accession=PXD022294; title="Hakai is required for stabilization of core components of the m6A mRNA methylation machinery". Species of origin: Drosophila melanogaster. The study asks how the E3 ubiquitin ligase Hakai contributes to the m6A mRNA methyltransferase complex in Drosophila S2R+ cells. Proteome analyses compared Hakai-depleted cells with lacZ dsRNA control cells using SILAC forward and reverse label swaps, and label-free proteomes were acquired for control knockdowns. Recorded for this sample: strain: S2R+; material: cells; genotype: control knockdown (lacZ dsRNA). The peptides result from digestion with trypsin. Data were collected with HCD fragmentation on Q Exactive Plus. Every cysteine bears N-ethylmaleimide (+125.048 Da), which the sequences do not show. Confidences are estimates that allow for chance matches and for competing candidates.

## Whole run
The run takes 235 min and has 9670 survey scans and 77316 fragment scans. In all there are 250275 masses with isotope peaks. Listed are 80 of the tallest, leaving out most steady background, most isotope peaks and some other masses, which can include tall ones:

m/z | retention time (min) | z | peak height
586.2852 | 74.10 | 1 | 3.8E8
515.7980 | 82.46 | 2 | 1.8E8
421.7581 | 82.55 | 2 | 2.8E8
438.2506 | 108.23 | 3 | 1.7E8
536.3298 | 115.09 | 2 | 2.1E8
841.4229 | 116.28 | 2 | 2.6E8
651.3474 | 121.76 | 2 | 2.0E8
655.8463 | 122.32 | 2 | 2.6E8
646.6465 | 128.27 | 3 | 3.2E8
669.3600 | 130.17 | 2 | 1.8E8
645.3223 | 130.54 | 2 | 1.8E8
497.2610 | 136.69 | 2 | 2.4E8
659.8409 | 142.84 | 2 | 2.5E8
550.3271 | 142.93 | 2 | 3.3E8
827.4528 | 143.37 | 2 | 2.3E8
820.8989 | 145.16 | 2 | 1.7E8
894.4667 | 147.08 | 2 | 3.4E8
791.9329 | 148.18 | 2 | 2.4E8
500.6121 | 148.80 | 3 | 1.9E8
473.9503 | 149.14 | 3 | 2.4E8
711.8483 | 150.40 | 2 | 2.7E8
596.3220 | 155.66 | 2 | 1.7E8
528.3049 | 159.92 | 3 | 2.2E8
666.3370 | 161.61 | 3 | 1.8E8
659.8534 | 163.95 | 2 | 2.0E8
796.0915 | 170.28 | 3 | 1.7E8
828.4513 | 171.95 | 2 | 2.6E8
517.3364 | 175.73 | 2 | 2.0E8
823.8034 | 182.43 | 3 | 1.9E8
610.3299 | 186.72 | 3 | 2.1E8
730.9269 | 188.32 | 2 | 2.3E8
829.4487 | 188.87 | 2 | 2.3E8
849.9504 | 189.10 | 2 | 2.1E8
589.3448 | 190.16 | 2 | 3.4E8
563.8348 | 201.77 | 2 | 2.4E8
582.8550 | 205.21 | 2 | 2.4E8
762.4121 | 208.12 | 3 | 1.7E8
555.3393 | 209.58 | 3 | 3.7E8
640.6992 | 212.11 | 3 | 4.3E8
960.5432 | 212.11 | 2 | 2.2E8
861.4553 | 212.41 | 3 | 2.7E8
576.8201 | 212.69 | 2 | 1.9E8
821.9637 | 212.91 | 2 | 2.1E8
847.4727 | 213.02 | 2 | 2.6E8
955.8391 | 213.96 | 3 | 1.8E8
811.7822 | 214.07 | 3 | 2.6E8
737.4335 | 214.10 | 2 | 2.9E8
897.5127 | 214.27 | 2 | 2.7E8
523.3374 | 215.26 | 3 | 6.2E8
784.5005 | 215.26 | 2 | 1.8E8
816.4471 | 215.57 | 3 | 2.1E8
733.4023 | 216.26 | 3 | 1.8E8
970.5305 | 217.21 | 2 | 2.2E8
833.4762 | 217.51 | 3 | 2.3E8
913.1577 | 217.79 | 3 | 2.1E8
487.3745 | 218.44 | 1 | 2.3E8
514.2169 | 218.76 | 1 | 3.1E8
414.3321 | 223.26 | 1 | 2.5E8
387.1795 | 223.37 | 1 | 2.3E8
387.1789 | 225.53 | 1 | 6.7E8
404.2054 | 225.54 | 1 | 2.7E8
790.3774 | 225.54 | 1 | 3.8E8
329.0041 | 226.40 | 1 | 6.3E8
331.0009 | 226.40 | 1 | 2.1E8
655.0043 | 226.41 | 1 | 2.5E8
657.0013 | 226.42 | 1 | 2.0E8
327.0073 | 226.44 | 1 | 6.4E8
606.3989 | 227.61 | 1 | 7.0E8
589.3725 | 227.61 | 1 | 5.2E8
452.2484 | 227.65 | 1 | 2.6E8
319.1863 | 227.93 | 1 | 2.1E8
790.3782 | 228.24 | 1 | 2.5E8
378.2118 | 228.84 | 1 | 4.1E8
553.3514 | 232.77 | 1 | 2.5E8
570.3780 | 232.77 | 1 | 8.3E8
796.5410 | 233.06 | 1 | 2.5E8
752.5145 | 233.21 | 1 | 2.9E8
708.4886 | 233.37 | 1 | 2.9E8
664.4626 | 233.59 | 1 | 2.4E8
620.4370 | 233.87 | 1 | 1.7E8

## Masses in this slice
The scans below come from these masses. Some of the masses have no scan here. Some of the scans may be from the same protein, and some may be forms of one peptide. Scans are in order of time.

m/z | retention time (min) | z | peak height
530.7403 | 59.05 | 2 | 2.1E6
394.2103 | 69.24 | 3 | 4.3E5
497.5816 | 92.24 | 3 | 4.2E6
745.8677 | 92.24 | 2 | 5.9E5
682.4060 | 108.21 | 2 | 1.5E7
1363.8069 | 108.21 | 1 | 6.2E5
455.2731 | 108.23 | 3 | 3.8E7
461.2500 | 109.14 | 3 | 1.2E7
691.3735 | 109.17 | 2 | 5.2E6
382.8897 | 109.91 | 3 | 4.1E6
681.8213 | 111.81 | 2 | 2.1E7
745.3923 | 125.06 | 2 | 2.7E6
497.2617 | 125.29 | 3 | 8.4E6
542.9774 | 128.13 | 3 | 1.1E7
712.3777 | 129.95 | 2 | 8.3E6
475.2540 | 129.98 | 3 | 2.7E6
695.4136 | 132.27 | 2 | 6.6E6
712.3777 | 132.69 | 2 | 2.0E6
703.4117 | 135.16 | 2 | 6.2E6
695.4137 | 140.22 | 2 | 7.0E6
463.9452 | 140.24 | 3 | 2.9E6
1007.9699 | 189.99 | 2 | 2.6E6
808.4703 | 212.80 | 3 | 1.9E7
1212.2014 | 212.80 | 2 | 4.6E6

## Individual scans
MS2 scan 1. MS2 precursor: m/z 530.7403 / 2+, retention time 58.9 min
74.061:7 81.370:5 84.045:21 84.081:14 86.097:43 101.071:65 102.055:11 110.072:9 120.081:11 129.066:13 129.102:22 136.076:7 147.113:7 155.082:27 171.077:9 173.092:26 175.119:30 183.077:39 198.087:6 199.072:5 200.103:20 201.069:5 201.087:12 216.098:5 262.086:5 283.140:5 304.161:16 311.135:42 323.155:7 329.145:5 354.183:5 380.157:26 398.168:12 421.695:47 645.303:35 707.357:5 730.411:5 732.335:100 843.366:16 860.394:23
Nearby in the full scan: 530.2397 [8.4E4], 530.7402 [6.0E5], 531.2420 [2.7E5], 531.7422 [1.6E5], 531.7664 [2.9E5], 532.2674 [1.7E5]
Shortlist:
1) EAQSICER | 0.99
Annotated peaks:
74.061 7 n/a
81.370 5 n/a
84.045 21 E-18 immonium
84.081 14 n/a
86.097 43 L/I immonium
101.071 65 Q immonium
102.055 11 a1
110.072 9 n/a
120.081 11 n/a
129.066 13 n/a
129.102 22 n/a
136.076 7 n/a
147.113 7 n/a
155.082 27 n/a
171.077 9 n/a
173.092 26 a2
175.119 30 y1
183.077 39 b2-18
198.087 6 internal QS-18
199.072 5 n/a
200.103 20 internal AQ
201.069 5 n/a
201.087 12 b2
216.098 5 internal QS
262.086 5 n/a
283.140 5 n/a
304.161 16 y2
311.135 42 b3-18
323.155 7 y4^2
329.145 5 b3
354.183 5 n/a
380.157 26 n/a
398.168 12 b4-18
421.695 47 y6-18^2
645.303 35 y4
707.357 5 n/a
730.411 5 n/a
732.335 100 y5
843.366 16 y6-17
860.394 23 y6

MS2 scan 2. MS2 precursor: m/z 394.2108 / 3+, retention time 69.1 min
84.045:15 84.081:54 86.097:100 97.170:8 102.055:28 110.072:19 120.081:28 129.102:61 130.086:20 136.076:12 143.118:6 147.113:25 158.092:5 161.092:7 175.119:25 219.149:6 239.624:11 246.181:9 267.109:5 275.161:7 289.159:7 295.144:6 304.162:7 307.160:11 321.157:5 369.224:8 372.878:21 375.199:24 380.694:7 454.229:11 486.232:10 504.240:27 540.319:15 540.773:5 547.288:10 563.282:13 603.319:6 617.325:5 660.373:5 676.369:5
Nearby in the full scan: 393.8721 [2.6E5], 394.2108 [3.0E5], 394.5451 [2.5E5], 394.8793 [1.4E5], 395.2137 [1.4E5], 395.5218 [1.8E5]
Shortlist:
1) HEM(ox)KVFFVK | 0.99
Annotated peaks:
84.045 15 E-18 immonium
84.081 54 K-17 immonium
86.097 100 n/a
97.170 8 n/a
102.055 28 E immonium
110.072 19 H immonium
120.081 28 F immonium
129.102 61 y1-18
130.086 20 y1-17
136.076 12 n/a
143.118 6 n/a
147.113 25 y1
158.092 5 n/a
161.092 7 n/a
175.119 25 n/a
219.149 6 n/a
239.624 11 n/a
246.181 9 y2
267.109 5 b2
275.161 7 n/a
289.159 7 n/a
295.144 6 n/a
304.162 7 n/a
307.160 11 n/a
321.157 5 b5^2
369.224 8 n/a
372.878 21 precursor-64^3
375.199 24 n/a
380.694 7 n/a
454.229 11 n/a
486.232 10 n/a
504.240 27 n/a
540.319 15 y4
540.773 5 n/a
547.288 10 n/a
563.282 13 n/a
603.319 6 n/a
617.325 5 n/a
660.373 5 n/a
676.369 5 n/a

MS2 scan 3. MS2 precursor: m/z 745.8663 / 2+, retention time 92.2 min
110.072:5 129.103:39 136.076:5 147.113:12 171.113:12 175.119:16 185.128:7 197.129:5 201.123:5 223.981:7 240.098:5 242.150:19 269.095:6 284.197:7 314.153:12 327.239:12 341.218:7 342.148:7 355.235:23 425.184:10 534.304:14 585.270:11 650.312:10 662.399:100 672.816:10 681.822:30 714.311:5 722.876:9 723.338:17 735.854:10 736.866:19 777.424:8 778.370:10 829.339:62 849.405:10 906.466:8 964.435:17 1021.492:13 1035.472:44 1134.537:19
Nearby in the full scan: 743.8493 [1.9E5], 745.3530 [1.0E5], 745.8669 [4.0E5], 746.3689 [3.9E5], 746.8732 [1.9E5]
Shortlist:
1) CLKDEDPYVRK | 0.99
Annotated peaks:
110.072 5 n/a
129.103 39 y1-18
136.076 5 Y immonium
147.113 12 y1
171.113 12 n/a
175.119 16 n/a
185.128 7 n/a
197.129 5 n/a
201.123 5 n/a
223.981 7 n/a
240.098 5 n/a
242.150 19 n/a
269.095 6 n/a
284.197 7 n/a
314.153 12 a2
327.239 12 n/a
341.218 7 n/a
342.148 7 b2
355.235 23 n/a
425.184 10 n/a
534.304 14 n/a
585.270 11 b4
650.312 10 n/a
662.399 100 y5
672.816 10 b10^2
681.822 30 n/a
714.311 5 b5
722.876 9 n/a
723.338 17 n/a
735.854 10 n/a
736.866 19 precursor-18^2
777.424 8 y6
778.370 10 n/a
829.339 62 b6
849.405 10 n/a
906.466 8 y7
964.435 17 n/a
1021.492 13 y8
1035.472 44 n/a
1134.537 19 n/a

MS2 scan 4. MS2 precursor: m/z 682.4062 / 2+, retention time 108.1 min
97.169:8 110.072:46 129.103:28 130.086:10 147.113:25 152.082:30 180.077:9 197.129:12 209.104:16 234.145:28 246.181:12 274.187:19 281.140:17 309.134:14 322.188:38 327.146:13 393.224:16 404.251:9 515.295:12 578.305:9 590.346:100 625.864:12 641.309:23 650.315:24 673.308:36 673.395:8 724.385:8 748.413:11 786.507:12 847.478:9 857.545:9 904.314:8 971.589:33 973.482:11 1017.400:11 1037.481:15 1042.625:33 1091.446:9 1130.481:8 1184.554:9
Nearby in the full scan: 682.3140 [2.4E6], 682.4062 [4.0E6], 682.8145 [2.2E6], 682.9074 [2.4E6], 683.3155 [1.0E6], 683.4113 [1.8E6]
Shortlist:
1) LAHANAAVVLSAVK | 0.99
Annotated peaks:
97.169 8 n/a
110.072 46 H immonium
129.103 28 y1-18
130.086 10 y1-17
147.113 25 y1
152.082 30 n/a
180.077 9 n/a
197.129 12 n/a
209.104 16 internal AH
234.145 28 n/a
246.181 12 y2
274.187 19 n/a
281.140 17 n/a
309.134 14 n/a
322.188 38 b3
327.146 13 n/a
393.224 16 b4
404.251 9 y4
515.295 12 b11-18^2
578.305 9 b6
590.346 100 y12^2
625.864 12 y13^2
641.309 23 n/a
650.315 24 n/a
673.308 36 n/a
673.395 8 precursor-18^2
724.385 8 n/a
748.413 11 b8
786.507 12 y8
847.478 9 b9
857.545 9 y9
904.314 8 n/a
971.589 33 y10
973.482 11 n/a
1017.400 11 n/a
1037.481 15 n/a
1042.625 33 y11
1091.446 9 n/a
1130.481 8 n/a
1184.554 9 n/a

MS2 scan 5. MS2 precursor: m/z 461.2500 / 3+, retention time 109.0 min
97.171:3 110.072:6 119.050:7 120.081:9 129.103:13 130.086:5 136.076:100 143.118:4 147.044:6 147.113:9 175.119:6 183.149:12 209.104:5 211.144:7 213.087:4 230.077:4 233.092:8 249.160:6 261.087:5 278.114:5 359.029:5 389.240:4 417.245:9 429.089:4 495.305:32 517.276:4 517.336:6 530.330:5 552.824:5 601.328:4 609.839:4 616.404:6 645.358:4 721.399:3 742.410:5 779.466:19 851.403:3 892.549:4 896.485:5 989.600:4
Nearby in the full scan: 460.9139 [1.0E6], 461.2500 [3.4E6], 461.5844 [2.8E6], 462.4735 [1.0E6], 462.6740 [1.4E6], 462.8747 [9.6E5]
Shortlist:
1) YNDPIYVKLEK | 0.99
Annotated peaks:
97.171 3 n/a
110.072 6 n/a
119.050 7 n/a
120.081 9 n/a
129.103 13 y1-18
130.086 5 y1-17
136.076 100 Y immonium
143.118 4 n/a
147.044 6 n/a
147.113 9 y1
175.119 6 n/a
183.149 12 internal PI-28
209.104 5 n/a
211.144 7 internal PI
213.087 4 internal DP
230.077 4 internal ND
233.092 8 n/a
249.160 6 n/a
261.087 5 b2-17
278.114 5 b2
359.029 5 n/a
389.240 4 y3
417.245 9 n/a
429.089 4 n/a
495.305 32 y8^2
517.276 4 n/a
517.336 6 y4
530.330 5 n/a
552.824 5 y9^2
601.328 4 y10-17^2
609.839 4 y10^2
616.404 6 y5
645.358 4 n/a
721.399 3 n/a
742.410 5 n/a
779.466 19 y6
851.403 3 n/a
892.549 4 y7
896.485 5 n/a
989.600 4 y8

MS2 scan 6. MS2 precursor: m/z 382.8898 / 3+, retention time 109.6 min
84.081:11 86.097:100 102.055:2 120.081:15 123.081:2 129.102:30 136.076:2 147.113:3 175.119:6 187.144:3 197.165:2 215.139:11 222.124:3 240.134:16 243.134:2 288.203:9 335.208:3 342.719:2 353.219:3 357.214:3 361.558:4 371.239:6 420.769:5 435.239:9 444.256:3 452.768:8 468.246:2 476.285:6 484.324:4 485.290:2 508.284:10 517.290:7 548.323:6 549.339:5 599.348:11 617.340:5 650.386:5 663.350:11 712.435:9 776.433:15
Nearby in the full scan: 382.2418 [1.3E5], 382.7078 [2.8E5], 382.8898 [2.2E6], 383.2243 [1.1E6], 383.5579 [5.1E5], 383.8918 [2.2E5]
Shortlist:
1) LEKLDIM(ox)IR | 0.99
Annotated peaks:
84.081 11 K-17 immonium
86.097 100 L/I immonium
102.055 2 E immonium
120.081 15 n/a
123.081 2 n/a
129.102 30 n/a
136.076 2 n/a
147.113 3 n/a
175.119 6 y1
187.144 3 n/a
197.165 2 n/a
215.139 11 a2
222.124 3 n/a
240.134 16 n/a
243.134 2 b2
288.203 9 y2
335.208 3 n/a
342.719 2 n/a
353.219 3 b3-18
357.214 3 internal KLD
361.558 4 precursor-64^3
371.239 6 y3-64
420.769 5 y7-64^2
435.239 9 y3
444.256 3 y7-17^2
452.768 8 y7^2
468.246 2 n/a
476.285 6 n/a
484.324 4 y4-64
485.290 2 y8-64^2
508.284 10 y8-18^2
517.290 7 y8^2
548.323 6 y4
549.339 5 n/a
599.348 11 y5-64
617.340 5 n/a
650.386 5 n/a
663.350 11 y5
712.435 9 y6-64
776.433 15 y6

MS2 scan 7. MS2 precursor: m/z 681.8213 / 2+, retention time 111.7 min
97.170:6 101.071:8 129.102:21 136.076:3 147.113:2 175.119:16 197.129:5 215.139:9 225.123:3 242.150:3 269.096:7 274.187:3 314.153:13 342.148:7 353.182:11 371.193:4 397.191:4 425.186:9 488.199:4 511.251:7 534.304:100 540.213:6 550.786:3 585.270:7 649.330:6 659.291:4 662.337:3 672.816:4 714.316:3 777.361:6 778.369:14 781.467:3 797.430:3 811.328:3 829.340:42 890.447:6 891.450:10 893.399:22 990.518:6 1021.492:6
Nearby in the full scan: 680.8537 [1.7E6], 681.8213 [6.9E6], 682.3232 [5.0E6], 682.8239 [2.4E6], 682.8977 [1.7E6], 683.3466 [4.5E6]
Relative to scan 3, this peptide measures about 128.09 Da lighter. Recurring here: scan 3's b2, b4, b5 and b6. Shifted by that mass: that scan's y5 to 534.304 (y4 here), y6 to 649.330 (y5 here), y7 to 778.369 (y6 here), y8 to 893.399 (y7 here).
Shortlist:
1) CLKDEDPYVR | 0.99
Annotated peaks:
97.170 6 n/a
101.071 8 n/a
129.102 21 n/a
136.076 3 Y immonium
147.113 2 n/a
175.119 16 y1
197.129 5 n/a
215.139 9 n/a
225.123 3 n/a
242.150 3 n/a
269.096 7 n/a
274.187 3 y2
314.153 13 a2
342.148 7 b2
353.182 11 n/a
371.193 4 n/a
397.191 4 n/a
425.186 9 n/a
488.199 4 internal KDED
511.251 7 y8^2
534.304 100 y4
540.213 6 n/a
550.786 3 n/a
585.270 7 b4
649.330 6 y5
659.291 4 n/a
662.337 3 n/a
672.816 4 precursor-18^2
714.316 3 b5
777.361 6 n/a
778.369 14 y6
781.467 3 n/a
797.430 3 n/a
811.328 3 b6-18
829.340 42 b6
890.447 6 n/a
891.450 10 n/a
893.399 22 y7
990.518 6 n/a
1021.492 6 y8

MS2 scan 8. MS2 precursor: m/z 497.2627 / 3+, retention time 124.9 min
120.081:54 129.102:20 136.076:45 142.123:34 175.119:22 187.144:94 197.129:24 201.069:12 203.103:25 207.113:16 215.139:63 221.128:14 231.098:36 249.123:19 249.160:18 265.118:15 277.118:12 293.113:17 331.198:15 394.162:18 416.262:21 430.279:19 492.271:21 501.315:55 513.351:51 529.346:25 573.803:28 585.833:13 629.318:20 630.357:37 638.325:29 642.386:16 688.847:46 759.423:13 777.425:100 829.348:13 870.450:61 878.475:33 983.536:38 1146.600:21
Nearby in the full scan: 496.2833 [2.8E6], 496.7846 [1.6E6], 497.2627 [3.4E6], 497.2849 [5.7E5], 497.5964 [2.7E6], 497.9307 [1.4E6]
Shortlist:
1) ITEYLCEPLRK | 0.99
Annotated peaks:
120.081 54 n/a
129.102 20 y1-18
136.076 45 Y immonium
142.123 34 n/a
175.119 22 n/a
187.144 94 a2
197.129 24 b2-18
201.069 12 n/a
203.103 25 internal TE-28
207.113 16 n/a
215.139 63 b2
221.128 14 n/a
231.098 36 internal TE
249.123 19 n/a
249.160 18 n/a
265.118 15 internal EY-28
277.118 12 n/a
293.113 17 internal EY
331.198 15 n/a
394.162 18 internal TEY
416.262 21 n/a
430.279 19 n/a
492.271 21 y7^2
501.315 55 n/a
513.351 51 y4
529.346 25 n/a
573.803 28 y8^2
585.833 13 n/a
629.318 20 y9-18^2
630.357 37 n/a
638.325 29 y9^2
642.386 16 n/a
688.847 46 y10^2
759.423 13 n/a
777.425 100 n/a
829.348 13 n/a
870.450 61 y6
878.475 33 n/a
983.536 38 y7
1146.600 21 y8

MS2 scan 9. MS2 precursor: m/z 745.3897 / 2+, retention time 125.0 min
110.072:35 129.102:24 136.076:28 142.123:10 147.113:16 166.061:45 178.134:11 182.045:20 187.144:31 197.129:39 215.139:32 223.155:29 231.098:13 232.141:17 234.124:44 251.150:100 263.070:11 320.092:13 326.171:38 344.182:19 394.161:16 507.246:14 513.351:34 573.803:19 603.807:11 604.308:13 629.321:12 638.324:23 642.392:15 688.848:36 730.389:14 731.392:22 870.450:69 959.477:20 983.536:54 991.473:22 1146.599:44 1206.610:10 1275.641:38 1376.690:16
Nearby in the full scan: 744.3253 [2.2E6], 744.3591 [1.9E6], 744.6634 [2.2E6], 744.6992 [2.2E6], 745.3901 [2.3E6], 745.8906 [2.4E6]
The same neutral mass as scan 8, in a different charge state and at about the same time. Recurring here: scan 8's b2, y4, y6, y7, y8, y8^2, y9^2 and y10^2.
Shortlist:
1) ITEYLCEPLRK | 0.99
Annotated peaks:
110.072 35 n/a
129.102 24 y1-18
136.076 28 Y immonium
142.123 10 n/a
147.113 16 y1
166.061 45 n/a
178.134 11 n/a
182.045 20 n/a
187.144 31 a2
197.129 39 b2-18
215.139 32 b2
223.155 29 n/a
231.098 13 internal TE
232.141 17 n/a
234.124 44 n/a
251.150 100 n/a
263.070 11 n/a
320.092 13 n/a
326.171 38 b3-18
344.182 19 b3
394.161 16 internal TEY
507.246 14 b4
513.351 34 y4
573.803 19 y8^2
603.807 11 n/a
604.308 13 n/a
629.321 12 y9-18^2
638.324 23 y9^2
642.392 15 y5
688.848 36 y10^2
730.389 14 n/a
731.392 22 n/a
870.450 69 y6
959.477 20 n/a
983.536 54 y7
991.473 22 n/a
1146.599 44 y8
1206.610 10 n/a
1275.641 38 y9
1376.690 16 y10

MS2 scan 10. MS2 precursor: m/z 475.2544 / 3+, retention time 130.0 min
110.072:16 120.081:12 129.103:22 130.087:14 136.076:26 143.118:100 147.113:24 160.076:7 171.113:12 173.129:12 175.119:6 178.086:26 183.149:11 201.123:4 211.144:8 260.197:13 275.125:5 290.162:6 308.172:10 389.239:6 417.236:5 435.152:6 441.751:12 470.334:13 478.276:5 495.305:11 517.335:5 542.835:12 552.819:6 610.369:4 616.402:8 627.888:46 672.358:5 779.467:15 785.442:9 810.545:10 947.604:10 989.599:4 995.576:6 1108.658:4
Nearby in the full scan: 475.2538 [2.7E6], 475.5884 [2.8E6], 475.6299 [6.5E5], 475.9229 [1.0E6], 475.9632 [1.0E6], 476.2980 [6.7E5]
Compared with scan 5, the neutral mass is about 42.01 Da heavier. Shared peaks include that scan's y1, y3, y4, y5, y6, y8, y8^2 and y9^2.
Shortlist:
1) (ac)-YNDPIYVKLEK | 0.85
2) none of these | 0.15
Annotated peaks:
110.072 16 n/a
120.081 12 n/a
129.103 22 y1-18
130.087 14 y1-17
136.076 26 Y immonium
143.118 100 n/a
147.113 24 y1
160.076 7 n/a
171.113 12 n/a
173.129 12 n/a
175.119 6 n/a
178.086 26 a1
183.149 11 n/a
201.123 4 n/a
211.144 8 n/a
260.197 13 n/a
275.125 5 n/a
290.162 6 n/a
308.172 10 n/a
389.239 6 y3
417.236 5 n/a
435.152 6 b3
441.751 12 n/a
470.334 13 n/a
478.276 5 n/a
495.305 11 y8^2
517.335 5 y4
542.835 12 n/a
552.819 6 y9^2
610.369 4 n/a
616.402 8 y5
627.888 46 n/a
672.358 5 n/a
779.467 15 y6
785.442 9 n/a
810.545 10 n/a
947.604 10 n/a
989.599 4 y8
995.576 6 n/a
1108.658 4 n/a

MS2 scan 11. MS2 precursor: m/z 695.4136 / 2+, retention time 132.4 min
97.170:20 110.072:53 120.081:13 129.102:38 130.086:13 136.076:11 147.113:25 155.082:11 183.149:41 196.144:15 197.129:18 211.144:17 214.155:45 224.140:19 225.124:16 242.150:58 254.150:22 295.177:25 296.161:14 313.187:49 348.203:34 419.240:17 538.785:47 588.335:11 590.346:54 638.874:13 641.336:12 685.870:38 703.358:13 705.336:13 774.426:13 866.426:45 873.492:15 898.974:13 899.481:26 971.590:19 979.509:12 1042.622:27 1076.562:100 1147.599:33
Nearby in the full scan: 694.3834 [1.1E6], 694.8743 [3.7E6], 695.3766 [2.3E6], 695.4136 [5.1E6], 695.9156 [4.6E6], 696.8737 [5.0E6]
Shortlist: not identified

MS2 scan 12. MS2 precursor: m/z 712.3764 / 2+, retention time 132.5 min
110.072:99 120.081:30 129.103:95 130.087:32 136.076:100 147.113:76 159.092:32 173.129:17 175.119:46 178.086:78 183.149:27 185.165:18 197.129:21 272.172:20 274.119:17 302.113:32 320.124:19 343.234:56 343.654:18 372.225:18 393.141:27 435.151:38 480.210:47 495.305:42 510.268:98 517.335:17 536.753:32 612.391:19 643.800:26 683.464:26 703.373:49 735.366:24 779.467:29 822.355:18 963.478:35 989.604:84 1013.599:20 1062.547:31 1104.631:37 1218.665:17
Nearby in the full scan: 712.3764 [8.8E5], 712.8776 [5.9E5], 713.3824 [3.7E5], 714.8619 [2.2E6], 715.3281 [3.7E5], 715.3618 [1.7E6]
The same neutral mass as scan 10, in a different charge state, but 2 min later. The peaks in common include scan 10's b3, y1, y4, y6, y8 and y8^2.
Shortlist:
1) (ac)-YNDPIYVKLEK | 0.80
2) none of these | 0.20
Annotated peaks:
110.072 99 n/a
120.081 30 n/a
129.103 95 y1-18
130.087 32 y1-17
136.076 100 Y immonium
147.113 76 y1
159.092 32 n/a
173.129 17 n/a
175.119 46 n/a
178.086 78 a1
183.149 27 n/a
185.165 18 n/a
197.129 21 n/a
272.172 20 n/a
274.119 17 n/a
302.113 32 b2-18
320.124 19 b2
343.234 56 n/a
343.654 18 n/a
372.225 18 n/a
393.141 27 n/a
435.151 38 b3
480.210 47 n/a
495.305 42 y8^2
510.268 98 n/a
517.335 17 y4
536.753 32 n/a
612.391 19 n/a
643.800 26 n/a
683.464 26 n/a
703.373 49 precursor-18^2
735.366 24 n/a
779.467 29 y6
822.355 18 n/a
963.478 35 n/a
989.604 84 y8
1013.599 20 n/a
1062.547 31 n/a
1104.631 37 y9
1218.665 17 y10

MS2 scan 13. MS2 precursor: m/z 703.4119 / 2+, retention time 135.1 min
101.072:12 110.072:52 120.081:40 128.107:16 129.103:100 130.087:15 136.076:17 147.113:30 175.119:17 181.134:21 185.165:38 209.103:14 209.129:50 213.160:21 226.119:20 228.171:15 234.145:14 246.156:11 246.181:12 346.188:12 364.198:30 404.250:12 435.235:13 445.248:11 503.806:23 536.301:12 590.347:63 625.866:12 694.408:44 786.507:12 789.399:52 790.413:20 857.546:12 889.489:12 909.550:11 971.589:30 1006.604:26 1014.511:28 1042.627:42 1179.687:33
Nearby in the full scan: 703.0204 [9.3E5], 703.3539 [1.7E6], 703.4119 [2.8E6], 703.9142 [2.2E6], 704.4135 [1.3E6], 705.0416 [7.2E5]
Compared with scan 4, this peptide measures about 42.01 Da heavier. The peaks in common include that scan's y2, y4, y8, y9, y10, y11, y12^2 and y13^2. Moved by the same mass: scan 4's b3 to 364.198, b4 to 435.235, b8 to 790.413, b9 to 889.489.
Shortlist:
1) (ac)-LAHANAAVVLSAVK | 0.75
2) none of these | 0.25
Annotated peaks:
101.072 12 n/a
110.072 52 H immonium
120.081 40 n/a
128.107 16 a1
129.103 100 y1-18
130.087 15 y1-17
136.076 17 n/a
147.113 30 y1
175.119 17 n/a
181.134 21 n/a
185.165 38 internal VL-28
209.103 14 internal AH
209.129 50 b2-18
213.160 21 internal VL
226.119 20 n/a
228.171 15 y2-18
234.145 14 n/a
246.156 11 n/a
246.181 12 y2
346.188 12 b3-18
364.198 30 b3
404.250 12 y4
435.235 13 b4
445.248 11 b9^2
503.806 23 n/a
536.301 12 b11-18^2
590.347 63 y12^2
625.866 12 y13^2
694.408 44 precursor-18^2
786.507 12 y8
789.399 52 n/a
790.413 20 b8
857.546 12 y9
889.489 12 b9
909.550 11 n/a
971.589 30 y10
1006.604 26 n/a
1014.511 28 n/a
1042.627 42 y11
1179.687 33 y12

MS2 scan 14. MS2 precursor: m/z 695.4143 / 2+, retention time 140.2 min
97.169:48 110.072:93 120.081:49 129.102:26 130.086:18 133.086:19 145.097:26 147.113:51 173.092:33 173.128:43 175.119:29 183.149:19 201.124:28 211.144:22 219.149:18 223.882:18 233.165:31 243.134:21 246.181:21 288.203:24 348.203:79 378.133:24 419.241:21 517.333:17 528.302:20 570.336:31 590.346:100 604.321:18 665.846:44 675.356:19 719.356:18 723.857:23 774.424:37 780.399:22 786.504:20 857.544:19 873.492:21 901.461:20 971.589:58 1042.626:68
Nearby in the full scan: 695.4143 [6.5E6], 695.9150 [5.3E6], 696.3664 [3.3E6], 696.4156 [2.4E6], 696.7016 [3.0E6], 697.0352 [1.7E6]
Compared with scan 4, this peptide measures about 26.02 Da heavier. The peaks in common include scan 4's y1, y2, y8, y9, y10, y11 and y12^2. Shifted by that mass: scan 4's b3 to 348.203, b4 to 419.241, b6 to 604.321, b8 to 774.424, b9 to 873.492.
Shortlist:
1) (+26)-LAHANAAVVLSAVK | 0.85
2) none of these | 0.15
Annotated peaks:
97.169 48 n/a
110.072 93 H immonium
120.081 49 n/a
129.102 26 y1-18
130.086 18 y1-17
133.086 19 n/a
145.097 26 n/a
147.113 51 y1
173.092 33 n/a
173.128 43 internal LS-28
175.119 29 n/a
183.149 19 a2
201.124 28 internal LS
211.144 22 b2
219.149 18 n/a
223.882 18 n/a
233.165 31 n/a
243.134 21 n/a
246.181 21 y2
288.203 24 n/a
348.203 79 b3
378.133 24 n/a
419.241 21 b4
517.333 17 y5
528.302 20 b11-18^2
570.336 31 n/a
590.346 100 y12^2
604.321 18 b6
665.846 44 n/a
675.356 19 b7
719.356 18 n/a
723.857 23 n/a
774.424 37 b8
780.399 22 n/a
786.504 20 y8
857.544 19 y9
873.492 21 b9
901.461 20 n/a
971.589 58 y10
1042.626 68 y11

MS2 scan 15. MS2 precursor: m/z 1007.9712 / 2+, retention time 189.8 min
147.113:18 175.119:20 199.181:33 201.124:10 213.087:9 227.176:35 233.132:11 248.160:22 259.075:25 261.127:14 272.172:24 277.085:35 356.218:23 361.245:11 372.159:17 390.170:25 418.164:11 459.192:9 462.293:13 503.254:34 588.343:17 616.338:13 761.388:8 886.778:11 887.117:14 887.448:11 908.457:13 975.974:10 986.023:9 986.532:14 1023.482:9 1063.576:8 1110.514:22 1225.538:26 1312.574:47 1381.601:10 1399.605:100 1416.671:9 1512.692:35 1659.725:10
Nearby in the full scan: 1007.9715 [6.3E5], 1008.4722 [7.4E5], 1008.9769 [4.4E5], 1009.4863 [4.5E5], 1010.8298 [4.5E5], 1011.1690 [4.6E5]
Shortlist:
1) LLEM(ox)LSSDSDFCATLTK | 0.99
Annotated peaks:
147.113 18 y1
175.119 20 n/a
199.181 33 a2
201.124 10 internal LS
213.087 9 n/a
227.176 35 b2
233.132 11 internal M(ox)L-28
248.160 22 y2
259.075 25 internal EM(ox)-18
261.127 14 internal M(ox)L
272.172 24 n/a
277.085 35 internal EM(ox)
356.218 23 b3
361.245 11 y3
372.159 17 internal LEM(ox)-18
390.170 25 internal LEM(ox)
418.164 11 n/a
459.192 9 n/a
462.293 13 y4
503.254 34 b4
588.343 17 a5
616.338 13 b5
761.388 8 y6
886.778 11 n/a
887.117 14 n/a
887.448 11 n/a
908.457 13 y7
975.974 10 precursor-64^2
986.023 9 n/a
986.532 14 n/a
1023.482 9 y8
1063.576 8 n/a
1110.514 22 y9
1225.538 26 y10
1312.574 47 y11
1381.601 10 y12-18
1399.605 100 y12
1416.671 9 n/a
1512.692 35 y13
1659.725 10 y14

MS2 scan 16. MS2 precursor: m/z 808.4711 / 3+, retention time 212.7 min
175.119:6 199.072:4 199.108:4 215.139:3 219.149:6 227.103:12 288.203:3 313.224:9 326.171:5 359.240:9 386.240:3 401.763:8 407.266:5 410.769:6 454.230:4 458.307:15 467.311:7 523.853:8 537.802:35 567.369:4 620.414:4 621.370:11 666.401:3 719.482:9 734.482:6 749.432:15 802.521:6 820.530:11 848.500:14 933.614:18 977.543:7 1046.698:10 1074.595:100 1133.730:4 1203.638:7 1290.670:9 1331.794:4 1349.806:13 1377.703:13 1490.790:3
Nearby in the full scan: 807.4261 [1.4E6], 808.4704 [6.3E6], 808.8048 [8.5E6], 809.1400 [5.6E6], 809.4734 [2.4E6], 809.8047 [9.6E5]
Shortlist:
1) KLAPPLVTLLSSEPEVQYVALR | 0.99
Annotated peaks:
175.119 6 y1
199.072 4 n/a
199.108 4 internal EP-28
215.139 3 internal TL
219.149 6 n/a
227.103 12 internal EP
288.203 3 y2
313.224 9 b3
326.171 5 internal PEV
359.240 9 y3
386.240 3 n/a
401.763 8 b8-18^2
407.266 5 internal PPLV
410.769 6 b8^2
454.230 4 internal PEVQ
458.307 15 y4
467.311 7 b9^2
523.853 8 b10^2
537.802 35 y9^2
567.369 4 b11^2
620.414 4 b6
621.370 11 y5
666.401 3 b13-18^2
719.482 9 b7
734.482 6 n/a
749.432 15 y6
802.521 6 b8-18
820.530 11 b8
848.500 14 y7
933.614 18 b9
977.543 7 y8
1046.698 10 b10
1074.595 100 y9
1133.730 4 b11
1203.638 7 y10
1290.670 9 y11
1331.794 4 b13-18
1349.806 13 b13
1377.703 13 y12
1490.790 3 y13

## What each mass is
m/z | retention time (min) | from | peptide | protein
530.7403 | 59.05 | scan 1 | EAQSICER | AP-1-2beta
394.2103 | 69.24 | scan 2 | HEM(ox)KVFFVK | AP-1-2beta
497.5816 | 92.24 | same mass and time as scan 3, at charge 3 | CLKDEDPYVRK | AP-1-2beta
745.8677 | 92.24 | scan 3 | CLKDEDPYVRK | AP-1-2beta
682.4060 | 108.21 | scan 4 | LAHANAAVVLSAVK | AP-1-2beta
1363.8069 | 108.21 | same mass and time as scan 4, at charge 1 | LAHANAAVVLSAVK | AP-1-2beta
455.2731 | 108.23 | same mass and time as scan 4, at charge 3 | LAHANAAVVLSAVK | AP-1-2beta
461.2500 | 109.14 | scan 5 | YNDPIYVKLEK | AP-1-2beta
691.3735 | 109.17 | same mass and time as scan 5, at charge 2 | YNDPIYVKLEK | AP-1-2beta
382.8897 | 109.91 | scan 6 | LEKLDIM(ox)IR | AP-1-2beta
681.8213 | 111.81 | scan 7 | CLKDEDPYVR | AP-1-2beta
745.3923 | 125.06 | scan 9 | ITEYLCEPLRK | AP-1-2beta
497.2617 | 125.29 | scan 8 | ITEYLCEPLRK | AP-1-2beta
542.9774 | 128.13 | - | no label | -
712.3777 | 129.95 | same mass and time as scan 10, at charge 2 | (ac)-YNDPIYVKLEK | AP-1-2beta
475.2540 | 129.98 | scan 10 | (ac)-YNDPIYVKLEK | AP-1-2beta
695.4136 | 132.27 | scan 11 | no label | -
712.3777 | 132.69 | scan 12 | (ac)-YNDPIYVKLEK (uncertain) | AP-1-2beta, if the peptide is right
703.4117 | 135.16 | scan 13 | (ac)-LAHANAAVVLSAVK (uncertain) | AP-1-2beta, if the peptide is right
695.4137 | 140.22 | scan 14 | (+26)-LAHANAAVVLSAVK | AP-1-2beta
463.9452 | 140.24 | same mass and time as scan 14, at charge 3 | (+26)-LAHANAAVVLSAVK | AP-1-2beta
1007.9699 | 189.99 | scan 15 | LLEM(ox)LSSDSDFCATLTK | AP-1-2beta
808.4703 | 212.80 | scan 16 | KLAPPLVTLLSSEPEVQYVALR | AP-1-2beta
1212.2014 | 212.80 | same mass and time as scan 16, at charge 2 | KLAPPLVTLLSSEPEVQYVALR | AP-1-2beta

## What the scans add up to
- Scans 1, 2, 3, 4, 5, 6, 7, 8, 9, 10, 14, 15 and 16: 10 peptides of AP complex subunit beta (AP-1-2beta, Q24253). These scans cover residues 118-139, 237-244, 249-262, 267-305 and 320-345 of its 921 residues. Scans 12 and 13 may belong here too.